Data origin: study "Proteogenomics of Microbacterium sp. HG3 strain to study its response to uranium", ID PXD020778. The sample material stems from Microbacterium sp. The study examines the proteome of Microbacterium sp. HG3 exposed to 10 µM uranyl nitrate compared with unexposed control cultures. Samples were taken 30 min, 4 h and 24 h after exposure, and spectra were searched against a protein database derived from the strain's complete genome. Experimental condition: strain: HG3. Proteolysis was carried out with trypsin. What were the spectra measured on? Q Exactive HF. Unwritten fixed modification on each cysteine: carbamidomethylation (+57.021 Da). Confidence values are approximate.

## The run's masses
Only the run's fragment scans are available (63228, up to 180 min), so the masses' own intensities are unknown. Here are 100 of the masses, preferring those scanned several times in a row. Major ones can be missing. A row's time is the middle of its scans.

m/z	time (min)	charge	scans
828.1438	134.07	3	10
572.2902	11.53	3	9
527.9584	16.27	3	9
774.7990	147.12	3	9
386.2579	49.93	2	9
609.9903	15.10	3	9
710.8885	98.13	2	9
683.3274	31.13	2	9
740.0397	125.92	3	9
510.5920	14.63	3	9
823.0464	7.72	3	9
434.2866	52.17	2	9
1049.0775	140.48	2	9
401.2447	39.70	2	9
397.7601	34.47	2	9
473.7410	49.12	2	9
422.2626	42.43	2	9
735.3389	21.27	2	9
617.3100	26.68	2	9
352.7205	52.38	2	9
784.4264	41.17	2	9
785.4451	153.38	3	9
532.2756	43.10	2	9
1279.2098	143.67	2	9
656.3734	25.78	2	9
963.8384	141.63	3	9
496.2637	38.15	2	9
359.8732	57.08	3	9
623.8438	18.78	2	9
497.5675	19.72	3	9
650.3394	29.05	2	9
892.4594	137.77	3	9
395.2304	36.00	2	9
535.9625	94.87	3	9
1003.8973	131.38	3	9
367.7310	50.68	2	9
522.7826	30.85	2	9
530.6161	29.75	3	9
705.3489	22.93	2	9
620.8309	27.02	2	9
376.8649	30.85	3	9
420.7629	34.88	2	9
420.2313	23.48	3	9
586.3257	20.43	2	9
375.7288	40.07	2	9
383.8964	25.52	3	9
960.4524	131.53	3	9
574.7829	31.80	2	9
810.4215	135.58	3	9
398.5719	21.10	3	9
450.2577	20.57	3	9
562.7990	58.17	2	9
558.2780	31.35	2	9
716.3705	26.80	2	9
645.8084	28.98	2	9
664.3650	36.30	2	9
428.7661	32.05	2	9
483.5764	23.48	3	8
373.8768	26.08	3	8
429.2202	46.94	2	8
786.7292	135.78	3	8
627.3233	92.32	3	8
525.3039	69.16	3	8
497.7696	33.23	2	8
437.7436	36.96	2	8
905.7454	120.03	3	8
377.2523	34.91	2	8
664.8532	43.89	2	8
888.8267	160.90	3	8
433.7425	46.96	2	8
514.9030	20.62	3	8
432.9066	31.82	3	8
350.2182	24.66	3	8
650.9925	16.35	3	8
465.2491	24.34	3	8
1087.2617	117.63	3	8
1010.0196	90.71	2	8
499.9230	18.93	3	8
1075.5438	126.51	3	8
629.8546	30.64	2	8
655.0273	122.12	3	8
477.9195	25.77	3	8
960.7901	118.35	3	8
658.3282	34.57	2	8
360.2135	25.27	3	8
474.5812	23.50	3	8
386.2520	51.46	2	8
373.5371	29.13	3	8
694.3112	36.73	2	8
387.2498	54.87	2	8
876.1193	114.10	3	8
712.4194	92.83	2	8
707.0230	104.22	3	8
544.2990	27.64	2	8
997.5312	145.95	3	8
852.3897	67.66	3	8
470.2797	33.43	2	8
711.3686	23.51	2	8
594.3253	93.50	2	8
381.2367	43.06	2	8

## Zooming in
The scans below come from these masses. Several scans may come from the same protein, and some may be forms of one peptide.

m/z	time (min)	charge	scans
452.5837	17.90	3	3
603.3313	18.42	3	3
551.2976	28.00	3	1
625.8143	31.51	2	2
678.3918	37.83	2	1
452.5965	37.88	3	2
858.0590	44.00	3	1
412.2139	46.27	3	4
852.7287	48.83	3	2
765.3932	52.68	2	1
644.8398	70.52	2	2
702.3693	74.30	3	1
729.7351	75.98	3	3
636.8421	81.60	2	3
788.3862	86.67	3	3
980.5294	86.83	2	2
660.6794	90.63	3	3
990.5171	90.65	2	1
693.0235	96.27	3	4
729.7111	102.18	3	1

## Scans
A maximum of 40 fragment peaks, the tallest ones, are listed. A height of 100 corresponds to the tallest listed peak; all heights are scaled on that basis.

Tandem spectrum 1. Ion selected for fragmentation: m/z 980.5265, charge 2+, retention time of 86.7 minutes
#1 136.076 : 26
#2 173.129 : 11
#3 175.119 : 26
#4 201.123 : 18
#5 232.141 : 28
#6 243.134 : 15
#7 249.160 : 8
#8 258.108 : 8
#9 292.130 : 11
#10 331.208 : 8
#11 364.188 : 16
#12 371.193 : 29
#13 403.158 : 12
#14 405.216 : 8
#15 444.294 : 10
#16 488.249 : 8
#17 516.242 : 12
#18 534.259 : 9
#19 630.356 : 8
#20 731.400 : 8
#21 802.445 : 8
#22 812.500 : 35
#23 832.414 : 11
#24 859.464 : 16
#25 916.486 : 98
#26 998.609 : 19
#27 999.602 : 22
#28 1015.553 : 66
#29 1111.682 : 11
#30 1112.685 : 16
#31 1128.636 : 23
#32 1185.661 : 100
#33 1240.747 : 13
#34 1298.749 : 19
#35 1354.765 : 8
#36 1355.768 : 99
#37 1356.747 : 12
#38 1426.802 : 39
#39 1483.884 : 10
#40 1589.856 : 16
Peak annotations: y1 175.12; y2 232.14; y3 331.21; y4 444.29; y6 630.36; y7 731.40; y8 802.45; y9 859.46; y10 916.49; y11 1015.55; y12 1128.64; y13 1185.66; y14 1298.75; y15 1355.77; y16 1426.80; y17 1589.86; b2 243.13; b3 371.19; b4 534.26; b8 832.41; b4-H2O 516.24; int. EQ 258.11; int. QY 292.13; int. YAGL 405.22; imm(Y) 136.08
Top candidate: LEQYAGLGLVGGATGELVGR, secure, 99%

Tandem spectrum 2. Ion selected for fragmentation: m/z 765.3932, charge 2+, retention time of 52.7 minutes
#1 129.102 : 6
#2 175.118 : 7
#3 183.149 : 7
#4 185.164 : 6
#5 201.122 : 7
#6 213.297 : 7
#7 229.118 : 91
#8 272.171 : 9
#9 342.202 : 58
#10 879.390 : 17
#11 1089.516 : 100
Peak annotations: y1 175.12; y10 1089.52; b2 229.12; b3 342.20; a2 201.12
Top candidate: VELVPITSEGDTNR, probable, 90%

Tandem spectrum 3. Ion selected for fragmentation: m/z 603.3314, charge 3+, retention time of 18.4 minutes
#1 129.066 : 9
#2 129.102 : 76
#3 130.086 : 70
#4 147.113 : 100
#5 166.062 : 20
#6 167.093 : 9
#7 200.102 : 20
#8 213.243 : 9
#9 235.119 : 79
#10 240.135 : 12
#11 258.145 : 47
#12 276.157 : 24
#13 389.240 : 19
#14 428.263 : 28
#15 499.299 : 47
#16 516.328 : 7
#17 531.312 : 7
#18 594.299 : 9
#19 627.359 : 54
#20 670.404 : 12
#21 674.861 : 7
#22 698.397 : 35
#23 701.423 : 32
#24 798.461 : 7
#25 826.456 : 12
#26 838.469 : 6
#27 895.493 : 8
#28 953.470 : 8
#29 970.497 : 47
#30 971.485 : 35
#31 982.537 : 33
Peak annotations: y1 147.11; y2 276.16; y3 389.24; y5 531.31; y7 701.42; y9 895.49; y10 982.54; b4 428.26; b5 499.30; b6 627.36; b7 698.40; b8 826.46; b10 970.50; b14 2+ 674.86; y1-H2O 129.10; y1-NH3 130.09; y2-H2O 258.15; b10-NH3 953.47; a7 670.40; a8 798.46; int. AQ 200.10
Top candidate: RSALAQAQSGHVAAALEK, secure, 99%

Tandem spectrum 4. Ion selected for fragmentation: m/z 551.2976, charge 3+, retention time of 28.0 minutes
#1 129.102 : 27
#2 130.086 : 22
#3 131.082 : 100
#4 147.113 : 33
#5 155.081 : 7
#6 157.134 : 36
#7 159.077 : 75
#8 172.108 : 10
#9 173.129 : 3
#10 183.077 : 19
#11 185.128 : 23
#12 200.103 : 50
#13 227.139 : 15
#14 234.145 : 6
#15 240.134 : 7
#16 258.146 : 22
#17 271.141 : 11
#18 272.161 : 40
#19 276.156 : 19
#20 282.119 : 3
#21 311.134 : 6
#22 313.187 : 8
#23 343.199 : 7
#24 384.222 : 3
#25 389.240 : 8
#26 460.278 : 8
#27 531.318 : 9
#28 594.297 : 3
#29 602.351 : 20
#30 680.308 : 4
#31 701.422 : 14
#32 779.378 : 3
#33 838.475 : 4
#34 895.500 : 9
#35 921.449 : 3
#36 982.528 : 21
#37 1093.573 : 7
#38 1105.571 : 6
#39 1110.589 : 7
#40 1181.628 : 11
Compared with scan 3, this peptide measures about 156.10 Da lighter. Recurring here: scan 3's y1, y2, y3, y5, y7, y9 and y10. Shifted by that mass: that scan's b4 to 272.16 (b3 here), b5 to 343.20 (b4 here).
Peak annotations: y1 147.11; y2 276.16; y3 389.24; y4 460.28; y5 531.32; y6 602.35; y7 701.42; y8 838.48; y9 895.50; y10 982.53; y11 1110.59; y12 1181.63; b2 159.08; b3 272.16; b4 343.20; y1-H2O 129.10; y1-NH3 130.09; y2-H2O 258.15; y11-NH3 1093.57; a2 131.08; int. AL-CO 157.13; int. AQ-CO 172.11; int. AL 185.13; int. AQ 200.10; int. AQA 271.14; int. SGH 282.12; int. LAQ 313.19; int. ALAQ 384.22
Top candidate: SALAQAQSGHVAAALEK, secure, 99%

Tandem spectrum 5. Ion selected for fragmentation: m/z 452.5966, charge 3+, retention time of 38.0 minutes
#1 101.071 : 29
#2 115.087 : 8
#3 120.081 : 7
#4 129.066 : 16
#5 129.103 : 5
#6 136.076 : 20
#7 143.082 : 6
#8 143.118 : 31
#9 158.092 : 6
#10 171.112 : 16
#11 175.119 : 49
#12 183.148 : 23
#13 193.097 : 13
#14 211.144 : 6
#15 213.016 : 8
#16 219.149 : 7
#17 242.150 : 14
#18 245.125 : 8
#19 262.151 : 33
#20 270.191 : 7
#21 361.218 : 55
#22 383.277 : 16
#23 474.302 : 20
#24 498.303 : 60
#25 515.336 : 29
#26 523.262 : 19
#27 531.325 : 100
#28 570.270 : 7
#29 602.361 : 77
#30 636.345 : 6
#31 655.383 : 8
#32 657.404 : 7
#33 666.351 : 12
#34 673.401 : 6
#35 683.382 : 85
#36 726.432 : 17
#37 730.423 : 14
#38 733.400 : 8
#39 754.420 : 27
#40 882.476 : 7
Peak annotations: y1 175.12; y2 262.15; y3 361.22; y4 474.30; y5 531.33; y6 602.36; y7 673.40; y8 730.42; b2 270.19; b3 383.28; b4 498.30; b6 683.38; b7 754.42; b9 882.48; y1-NH3 158.09; y2-NH3 245.13; y7-H2O 655.38; b6-NH3 666.35; int. AA-CO 115.09; int. GA 129.07; int. AA 143.08; int. GL-CO 143.12; int. GL 171.11; int. AGL 242.15; imm(Q) 101.07
Top candidate: RLLDQGAAGLVSR, secure, 99%

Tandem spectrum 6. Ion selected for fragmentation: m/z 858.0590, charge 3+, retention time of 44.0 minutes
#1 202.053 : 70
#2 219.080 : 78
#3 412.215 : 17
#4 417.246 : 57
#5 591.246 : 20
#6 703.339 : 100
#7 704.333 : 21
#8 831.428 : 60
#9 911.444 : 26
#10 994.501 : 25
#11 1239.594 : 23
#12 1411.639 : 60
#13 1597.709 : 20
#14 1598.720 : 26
Peak annotations: y3 417.25; y6 703.34; y7 831.43; y8 994.50; y11 1239.59; y13 1411.64; y14 1597.71; b2 219.08; b5 591.25; b9-CH4SO 911.44; y14 iso1 1598.72
Top candidate: AM[Oxidation]KEDGVDIWGDGSTYKGNDIER, probable, 90%

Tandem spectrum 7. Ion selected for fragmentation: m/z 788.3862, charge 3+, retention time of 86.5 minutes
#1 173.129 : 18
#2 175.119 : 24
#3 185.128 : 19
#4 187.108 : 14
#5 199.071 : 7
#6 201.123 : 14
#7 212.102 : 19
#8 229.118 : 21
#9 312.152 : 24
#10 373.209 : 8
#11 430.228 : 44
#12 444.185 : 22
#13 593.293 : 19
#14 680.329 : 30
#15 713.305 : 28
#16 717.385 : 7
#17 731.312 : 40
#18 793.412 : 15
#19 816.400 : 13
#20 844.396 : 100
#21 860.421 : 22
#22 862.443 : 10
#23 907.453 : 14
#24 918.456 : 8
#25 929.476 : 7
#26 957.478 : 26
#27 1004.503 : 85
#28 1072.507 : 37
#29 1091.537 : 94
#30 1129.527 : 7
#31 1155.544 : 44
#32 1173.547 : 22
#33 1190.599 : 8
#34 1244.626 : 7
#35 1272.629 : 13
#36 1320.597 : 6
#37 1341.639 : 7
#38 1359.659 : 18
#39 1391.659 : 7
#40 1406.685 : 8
Peak annotations: y3 373.21; y3 2+ 187.11; y4 430.23; y5 593.29; y6 680.33; y7 793.41; y8 907.45; y9 1004.50; y10 1091.54; y11 1190.60; y13 1406.69; b4 444.19; b6 731.31; b7 844.40; b8 957.48; b9 1072.51; b10 1173.55; b11 1272.63; b12 1359.66; b6-H2O 713.31; b10-H2O 1155.54; b12-H2O 1341.64; a7 816.40; a11 1244.63; int. TV-CO 173.13; int. TV 201.12; int. PN 212.10; int. LD 229.12
Top candidate: RGDDWTILDTVSPNLSYGPEK, secure, 99%

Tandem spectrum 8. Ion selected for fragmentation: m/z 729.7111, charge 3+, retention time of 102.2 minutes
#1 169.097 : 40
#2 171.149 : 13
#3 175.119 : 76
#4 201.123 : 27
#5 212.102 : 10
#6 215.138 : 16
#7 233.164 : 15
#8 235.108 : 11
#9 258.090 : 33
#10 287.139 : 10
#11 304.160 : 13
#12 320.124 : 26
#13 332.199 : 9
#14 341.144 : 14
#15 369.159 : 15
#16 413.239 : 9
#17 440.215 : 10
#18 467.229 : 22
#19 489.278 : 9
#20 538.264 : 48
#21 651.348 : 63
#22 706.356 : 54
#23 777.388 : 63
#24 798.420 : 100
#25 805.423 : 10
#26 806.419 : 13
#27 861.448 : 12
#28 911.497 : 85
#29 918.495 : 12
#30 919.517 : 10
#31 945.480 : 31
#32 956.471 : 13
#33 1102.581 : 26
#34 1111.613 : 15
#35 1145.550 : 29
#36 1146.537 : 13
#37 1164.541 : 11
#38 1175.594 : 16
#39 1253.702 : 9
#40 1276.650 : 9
Peak annotations: y1 175.12; y2 304.16; y3 467.23; y4 538.26; y5 651.35; y6 798.42; y7 911.50; y9 1111.61; b6 706.36; b7 777.39; b9 945.48; b12 1276.65; y2-NH3 287.14; b11-H2O 1145.55; b11-NH3 1146.54; int. AP 169.10; int. SL 201.12; int. AY 235.11; int. FIA 332.20
Top candidate: SRGIYEAPAMSLLFIAYER, secure, 98%

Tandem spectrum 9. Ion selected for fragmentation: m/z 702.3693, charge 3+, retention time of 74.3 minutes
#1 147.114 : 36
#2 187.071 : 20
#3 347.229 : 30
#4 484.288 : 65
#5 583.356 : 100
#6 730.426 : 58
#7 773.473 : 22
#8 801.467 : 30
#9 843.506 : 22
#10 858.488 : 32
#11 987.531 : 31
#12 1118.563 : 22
Peak annotations: y1 147.11; y3 347.23; y4 484.29; y7 843.51; y9 1118.56; b5 583.36; b6 730.43; b7 801.47; b8 858.49; b9 987.53; a7 773.47; int. GE 187.07
Top candidate: LREALFAGECDFLVHSLK, secure, 99%

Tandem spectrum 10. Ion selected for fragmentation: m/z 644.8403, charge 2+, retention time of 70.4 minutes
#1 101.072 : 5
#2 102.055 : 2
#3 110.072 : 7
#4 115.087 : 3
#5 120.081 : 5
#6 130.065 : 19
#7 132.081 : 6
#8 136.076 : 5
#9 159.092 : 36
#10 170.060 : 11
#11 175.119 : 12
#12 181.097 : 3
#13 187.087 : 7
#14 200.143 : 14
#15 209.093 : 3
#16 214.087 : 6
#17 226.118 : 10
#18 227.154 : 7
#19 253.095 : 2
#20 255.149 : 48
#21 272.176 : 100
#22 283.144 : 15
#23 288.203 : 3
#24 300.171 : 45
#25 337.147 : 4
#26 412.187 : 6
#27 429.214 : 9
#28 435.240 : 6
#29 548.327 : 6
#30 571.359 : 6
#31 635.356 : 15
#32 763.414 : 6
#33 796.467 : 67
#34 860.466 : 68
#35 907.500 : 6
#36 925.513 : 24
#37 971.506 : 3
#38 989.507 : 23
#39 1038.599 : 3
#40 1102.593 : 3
Peak annotations: y1 175.12; y2 288.20; y3 435.24; y4 548.33; y5 635.36; y6 763.41; y7 860.47; y8 989.51; y9 1102.59; b2 300.17; b3 429.21; y5-CH4SO 571.36; y7-CH4SO 796.47; y8-CH4SO 925.51; y8-H2O 971.51; y9-CH4SO 1038.60; a2 272.18; int. PQ 226.12; imm(Q) 101.07; imm(E) 102.06; imm(W) 159.09
Top candidate: WLEPQSLM[Oxidation]LR, secure, 99%

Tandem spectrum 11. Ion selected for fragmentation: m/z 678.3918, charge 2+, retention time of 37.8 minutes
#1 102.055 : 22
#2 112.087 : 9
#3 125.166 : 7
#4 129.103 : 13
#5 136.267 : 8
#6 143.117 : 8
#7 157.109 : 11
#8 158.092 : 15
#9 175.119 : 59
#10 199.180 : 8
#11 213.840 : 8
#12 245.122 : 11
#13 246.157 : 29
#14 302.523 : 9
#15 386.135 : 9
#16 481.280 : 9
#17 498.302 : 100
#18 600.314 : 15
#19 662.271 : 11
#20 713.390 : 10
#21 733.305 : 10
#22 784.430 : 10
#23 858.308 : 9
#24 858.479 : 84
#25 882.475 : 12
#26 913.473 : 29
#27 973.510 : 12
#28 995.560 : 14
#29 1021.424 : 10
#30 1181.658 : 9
Same neutral mass as scan 5, in a different charge state and at about the same time. The peaks in common include scan 5's b4, b9 and y1.
Peak annotations: y1 175.12; y9 858.48; y10 973.51; b4 498.30; b9 882.48; b10 995.56; b12 1181.66; y1-H2O 157.11; y1-NH3 158.09; y2-NH3 245.12; y8-NH3 713.39; b4-NH3 481.28; imm(R-NH3) 112.09
Top candidate: RLLDQGAAGLVSR, probable, 90%

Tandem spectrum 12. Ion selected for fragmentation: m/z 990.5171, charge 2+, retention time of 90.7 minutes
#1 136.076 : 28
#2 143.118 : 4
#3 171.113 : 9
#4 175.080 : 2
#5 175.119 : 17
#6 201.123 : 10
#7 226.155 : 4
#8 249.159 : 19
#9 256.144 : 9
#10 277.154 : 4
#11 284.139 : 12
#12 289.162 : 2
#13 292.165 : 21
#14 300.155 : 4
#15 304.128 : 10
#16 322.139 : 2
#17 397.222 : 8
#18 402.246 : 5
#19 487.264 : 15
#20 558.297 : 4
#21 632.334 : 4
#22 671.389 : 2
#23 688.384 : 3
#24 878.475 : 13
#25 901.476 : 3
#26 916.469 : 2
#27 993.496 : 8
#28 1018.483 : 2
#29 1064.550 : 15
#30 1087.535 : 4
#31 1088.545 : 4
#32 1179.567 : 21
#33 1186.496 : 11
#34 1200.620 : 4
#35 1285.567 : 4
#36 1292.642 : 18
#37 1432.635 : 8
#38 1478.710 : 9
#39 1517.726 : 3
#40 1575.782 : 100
Peak annotations: y1 175.12; y3 289.16; y4 402.25; y6 632.33; y8 878.48; y9 993.50; y10 1064.55; y11 1179.57; y12 1292.64; y14 1575.78; b2 277.15; b5 688.38; a2 249.16; int. LG-CO 143.12; int. LG 171.11; int. VT 201.12; int. KP 226.16; int. PW-CO 256.14; int. PW 284.14; int. YK 292.17; int. LDA 300.16; int. PWL 397.22; imm(Y) 136.08
Top candidate: IYKPWLDADFVTELGGR, secure, 99%

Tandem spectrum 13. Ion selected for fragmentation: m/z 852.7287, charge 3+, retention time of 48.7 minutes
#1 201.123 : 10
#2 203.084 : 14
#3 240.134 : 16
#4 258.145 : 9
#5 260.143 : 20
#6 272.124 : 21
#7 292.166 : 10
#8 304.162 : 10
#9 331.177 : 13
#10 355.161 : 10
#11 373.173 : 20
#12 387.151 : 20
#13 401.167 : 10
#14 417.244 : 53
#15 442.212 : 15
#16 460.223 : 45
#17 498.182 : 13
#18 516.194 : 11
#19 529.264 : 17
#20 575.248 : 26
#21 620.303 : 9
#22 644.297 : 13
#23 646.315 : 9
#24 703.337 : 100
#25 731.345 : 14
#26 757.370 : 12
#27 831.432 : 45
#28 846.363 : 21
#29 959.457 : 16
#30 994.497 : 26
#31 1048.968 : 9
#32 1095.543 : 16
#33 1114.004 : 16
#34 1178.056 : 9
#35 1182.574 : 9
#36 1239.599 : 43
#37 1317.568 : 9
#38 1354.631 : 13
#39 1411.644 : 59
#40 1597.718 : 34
Compared with scan 6, this peptide measures about 15.99 Da lighter. Recurring here: that scan's y3, y6, y7, y8, y11, y13 and y14. Moved by the same mass: scan 6's b2 to 203.08, b5 to 575.25.
Peak annotations: y2 304.16; y3 417.24; y5 646.32; y6 703.34; y7 831.43; y8 994.50; y9 1095.54; y10 1182.57; y11 1239.60; y11 2+ 620.30; y12 1354.63; y13 1411.64; y14 1597.72; y19 2+ 1048.97; b2 203.08; b3 331.18; b4 460.22; b5 575.25; b7 731.35; b8 846.36; b9 959.46; b12 1317.57; b4-H2O 442.21; int. KE-H2O 240.13; int. KE 258.15; int. MK 260.14; int. DGV 272.12; int. YK 292.17; int. KED-H2O 355.16; int. KED 373.17; int. DGVD 387.15; int. EDGV 401.17
Top candidate: AMKEDGVDIWGDGSTYKGNDIER, secure, 99%

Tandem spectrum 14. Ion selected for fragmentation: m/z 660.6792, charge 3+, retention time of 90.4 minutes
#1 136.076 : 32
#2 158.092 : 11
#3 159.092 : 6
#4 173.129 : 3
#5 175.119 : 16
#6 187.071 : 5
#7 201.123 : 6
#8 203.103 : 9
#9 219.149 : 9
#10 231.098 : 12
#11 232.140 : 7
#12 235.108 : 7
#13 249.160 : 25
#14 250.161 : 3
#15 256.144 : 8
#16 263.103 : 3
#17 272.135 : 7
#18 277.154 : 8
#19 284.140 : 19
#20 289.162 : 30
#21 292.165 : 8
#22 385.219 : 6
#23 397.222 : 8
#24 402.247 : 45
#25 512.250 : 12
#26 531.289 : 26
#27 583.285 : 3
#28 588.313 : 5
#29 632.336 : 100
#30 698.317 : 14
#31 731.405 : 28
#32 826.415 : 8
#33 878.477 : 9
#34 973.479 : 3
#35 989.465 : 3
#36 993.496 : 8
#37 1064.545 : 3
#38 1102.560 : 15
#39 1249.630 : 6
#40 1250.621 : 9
The same neutral mass as scan 12, at another charge and at about the same time. Recurring here: that scan's b2, y1, y3, y4, y6, y8, y9 and y10.
Peak annotations: y1 175.12; y2 232.14; y3 289.16; y4 402.25; y5 531.29; y6 632.34; y7 731.41; y8 878.48; y9 993.50; y10 1064.55; b2 277.15; b9 1102.56; b10 1249.63; y1-NH3 158.09; y3-NH3 272.14; y4-NH3 385.22; a2 249.16; int. VT-CO 173.13; int. DA 187.07; int. VT 201.12; int. TE-CO 203.10; int. TE 231.10; int. DF-CO 235.11; int. PW-CO 256.14; int. DF 263.10; int. PW 284.14; int. YK 292.17; int. PWL 397.22; int. PWLD 512.25; int. PWLDA 583.29; int. PWLDAD 698.32; imm(Y) 136.08; imm(W) 159.09
Top candidate: IYKPWLDADFVTELGGR, secure, 99%

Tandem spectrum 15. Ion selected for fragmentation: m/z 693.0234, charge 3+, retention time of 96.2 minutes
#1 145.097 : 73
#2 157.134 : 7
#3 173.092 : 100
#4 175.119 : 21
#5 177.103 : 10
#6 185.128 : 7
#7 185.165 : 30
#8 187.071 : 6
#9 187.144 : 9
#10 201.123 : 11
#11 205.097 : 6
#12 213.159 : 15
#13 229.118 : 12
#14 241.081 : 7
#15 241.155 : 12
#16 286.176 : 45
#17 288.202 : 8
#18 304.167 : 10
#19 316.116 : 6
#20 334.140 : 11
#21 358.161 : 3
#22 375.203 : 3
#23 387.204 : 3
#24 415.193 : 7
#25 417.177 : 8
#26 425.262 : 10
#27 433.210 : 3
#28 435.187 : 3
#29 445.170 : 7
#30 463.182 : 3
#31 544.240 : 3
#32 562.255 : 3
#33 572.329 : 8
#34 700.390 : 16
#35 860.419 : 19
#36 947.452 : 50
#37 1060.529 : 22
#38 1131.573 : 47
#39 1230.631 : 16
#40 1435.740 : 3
Peak annotations: y1 175.12; y2 288.20; y3 425.26; y4 572.33; y6 700.39; y7 860.42; y8 947.45; y9 1060.53; y10 1131.57; y11 1230.63; b2 173.09; b3 286.18; a2 145.10; int. AL-CO 157.13; int. GF-CO 177.10; int. AL 185.13; int. LV-CO 185.17; int. EG 187.07; int. LS 201.12; int. GF 205.10; int. LV 213.16; int. VE 229.12; int. GFV 304.17; int. EEG 316.12; int. EGF 334.14; int. VEE 358.16; int. GFVA 375.20; int. EGFV 433.21; int. EEGF 463.18
Top candidate: TALVEEGFVALSCGAFHIR, secure, 99%

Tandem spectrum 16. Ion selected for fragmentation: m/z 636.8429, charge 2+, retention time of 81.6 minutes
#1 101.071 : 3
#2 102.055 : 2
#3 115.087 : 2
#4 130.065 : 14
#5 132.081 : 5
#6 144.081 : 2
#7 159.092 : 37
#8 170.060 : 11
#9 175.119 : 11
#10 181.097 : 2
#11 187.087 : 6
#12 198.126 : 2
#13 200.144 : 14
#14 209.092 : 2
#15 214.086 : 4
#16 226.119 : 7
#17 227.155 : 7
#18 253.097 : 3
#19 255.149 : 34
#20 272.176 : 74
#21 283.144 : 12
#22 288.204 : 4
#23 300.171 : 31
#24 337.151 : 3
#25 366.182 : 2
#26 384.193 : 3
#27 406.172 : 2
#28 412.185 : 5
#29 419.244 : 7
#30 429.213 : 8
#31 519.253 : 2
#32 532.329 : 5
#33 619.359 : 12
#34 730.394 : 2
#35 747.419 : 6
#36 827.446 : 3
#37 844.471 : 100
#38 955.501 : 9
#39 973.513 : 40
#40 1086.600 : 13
Against scan 10, this peptide measures about 15.99 Da lighter. Shared peaks include scan 10's b2, b3, y1 and y2. Shifted by that mass: that scan's y3 to 419.24, y4 to 532.33, y5 to 619.36, y6 to 747.42, y7 to 844.47.
Peak annotations: y1 175.12; y2 288.20; y3 419.24; y4 532.33; y5 619.36; y6 747.42; y7 844.47; y8 973.51; y9 1086.60; b2 300.17; b3 429.21; y6-NH3 730.39; y7-NH3 827.45; y8-H2O 955.50; a2 272.18; int. PQ 226.12; imm(Q) 101.07; imm(E) 102.06; imm(W) 159.09
Top candidate: WLEPQSLMLR, secure, 99%

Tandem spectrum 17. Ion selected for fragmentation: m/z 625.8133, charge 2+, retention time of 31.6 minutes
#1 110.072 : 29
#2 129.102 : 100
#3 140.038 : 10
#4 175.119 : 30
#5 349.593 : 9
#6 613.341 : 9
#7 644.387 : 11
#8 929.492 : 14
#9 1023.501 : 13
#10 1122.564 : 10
Peak annotations: y1 175.12; y5 644.39
Top candidate: KEM[Oxidation]SDWLVAR, uncertain, 60% or something else, uncertain, 40%

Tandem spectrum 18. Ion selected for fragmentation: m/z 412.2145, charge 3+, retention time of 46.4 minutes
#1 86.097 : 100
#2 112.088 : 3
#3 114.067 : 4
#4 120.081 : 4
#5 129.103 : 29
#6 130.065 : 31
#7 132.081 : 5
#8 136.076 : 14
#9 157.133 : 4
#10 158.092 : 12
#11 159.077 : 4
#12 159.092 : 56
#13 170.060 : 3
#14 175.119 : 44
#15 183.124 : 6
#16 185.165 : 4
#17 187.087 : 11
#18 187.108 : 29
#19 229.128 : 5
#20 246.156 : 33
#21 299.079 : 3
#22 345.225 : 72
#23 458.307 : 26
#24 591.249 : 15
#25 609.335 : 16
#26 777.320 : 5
Peak annotations: y1 175.12; y2 246.16; y3 345.23; y4 458.31; b5 591.25; b6 777.32; y1-NH3 158.09; y2-NH3 229.13; imm(L/I) 86.10; imm(R-NH3) 112.09; imm(W) 159.09
Top candidate: KEMSDWLVAR, secure, 99%

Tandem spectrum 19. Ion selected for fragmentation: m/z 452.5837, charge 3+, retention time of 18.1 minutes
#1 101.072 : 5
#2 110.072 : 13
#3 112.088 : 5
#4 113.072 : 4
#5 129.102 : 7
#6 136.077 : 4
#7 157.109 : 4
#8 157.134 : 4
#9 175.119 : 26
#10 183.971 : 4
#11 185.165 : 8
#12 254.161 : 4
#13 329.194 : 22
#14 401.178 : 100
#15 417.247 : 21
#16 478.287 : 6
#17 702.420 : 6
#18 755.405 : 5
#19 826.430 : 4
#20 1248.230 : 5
Peak annotations: y1 175.12; y6 702.42; y8 2+ 478.29; b3 401.18; y1-H2O 157.11; int. PR 254.16; imm(R-NH3) 112.09
Top candidate: REDPRDVVLTR, probable, 90%

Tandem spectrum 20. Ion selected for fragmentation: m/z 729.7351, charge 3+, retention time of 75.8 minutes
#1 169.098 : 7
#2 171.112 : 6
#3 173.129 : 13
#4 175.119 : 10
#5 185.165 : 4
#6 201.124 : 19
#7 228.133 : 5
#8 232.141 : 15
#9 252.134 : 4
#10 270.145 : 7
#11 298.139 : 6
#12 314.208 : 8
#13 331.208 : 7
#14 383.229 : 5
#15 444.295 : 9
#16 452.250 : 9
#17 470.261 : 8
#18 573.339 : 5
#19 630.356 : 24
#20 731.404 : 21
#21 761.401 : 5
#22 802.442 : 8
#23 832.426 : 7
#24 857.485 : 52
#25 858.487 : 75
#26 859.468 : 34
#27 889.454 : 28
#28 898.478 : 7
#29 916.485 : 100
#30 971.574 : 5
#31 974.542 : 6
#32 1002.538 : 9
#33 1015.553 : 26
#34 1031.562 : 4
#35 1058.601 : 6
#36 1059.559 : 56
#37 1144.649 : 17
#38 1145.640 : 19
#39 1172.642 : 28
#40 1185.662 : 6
Relative to scan 1, this peptide measures about 227.15 Da heavier. Shared peaks include scan 1's y4, y6, y7, y8, y9, y10, y11 and y13. Shifted by that mass: scan 1's b4 to 761.40 (b6 here), b8 to 1059.56 (b10 here).
Peak annotations: y1 175.12; y2 232.14; y3 331.21; y4 444.30; y5 573.34; y6 630.36; y7 731.40; y8 802.44; y9 859.47; y10 916.49; y11 1015.55; y13 1185.66; b6 761.40; b7 832.43; b8 889.45; b9 1002.54; b10 1059.56; b11 1172.64; y10-H2O 898.48; a9 974.54; a10 1031.56; a11 1144.65; int. GL 171.11; int. GLG 228.13
Top candidate: ARLEQYAGLGLVGGATGELVGR, secure, 99%

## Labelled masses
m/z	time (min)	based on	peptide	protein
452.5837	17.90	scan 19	REDPRDVVLTR	hemC
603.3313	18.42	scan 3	RSALAQAQSGHVAAALEK	hemC
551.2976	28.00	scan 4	SALAQAQSGHVAAALEK	hemC
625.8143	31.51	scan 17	KEM[Oxidation]SDWLVAR (uncertain)	argG, if the peptide is right
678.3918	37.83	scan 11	RLLDQGAAGLVSR	hemC
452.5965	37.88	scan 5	RLLDQGAAGLVSR	hemC
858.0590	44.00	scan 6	AM[Oxidation]KEDGVDIWGDGSTYKGNDIER	argG
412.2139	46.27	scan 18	KEMSDWLVAR	argG
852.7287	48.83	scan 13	AMKEDGVDIWGDGSTYKGNDIER	argG
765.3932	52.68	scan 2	VELVPITSEGDTNR	hemC
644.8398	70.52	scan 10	WLEPQSLM[Oxidation]LR	argG
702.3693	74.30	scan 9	LREALFAGECDFLVHSLK	hemC
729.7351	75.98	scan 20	ARLEQYAGLGLVGGATGELVGR	argG
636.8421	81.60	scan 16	WLEPQSLMLR	argG
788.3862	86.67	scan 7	RGDDWTILDTVSPNLSYGPEK	argG
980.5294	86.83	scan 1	LEQYAGLGLVGGATGELVGR	argG
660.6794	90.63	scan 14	IYKPWLDADFVTELGGR	argG
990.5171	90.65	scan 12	IYKPWLDADFVTELGGR	argG
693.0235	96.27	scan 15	TALVEEGFVALSCGAFHIR	argG
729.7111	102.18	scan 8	SRGIYEAPAMSLLFIAYER	argG

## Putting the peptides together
- Scans 1, 6, 7, 8, 10, 12, 13, 14, 15, 16, 18 and 20: 9 peptides of Argininosuccinate synthase (argG, A0ACD4B6H0, Microbacterium maritypicum). These scans cover residues 75-93, 117-139, 153-179, 288-306, 336-345, 366-386 and 418-439 of its 481 residues. Scan 17 may belong here too.
- Scans 2, 3, 4, 5, 9, 11 and 19: 6 peptides of Porphobilinogen deaminase (hemC, A0AAJ5VAH3, Microbacterium maritypicum). These scans cover residues 11-28, 34-47, 63-80, 98-108 and 315-327 of its 331 residues.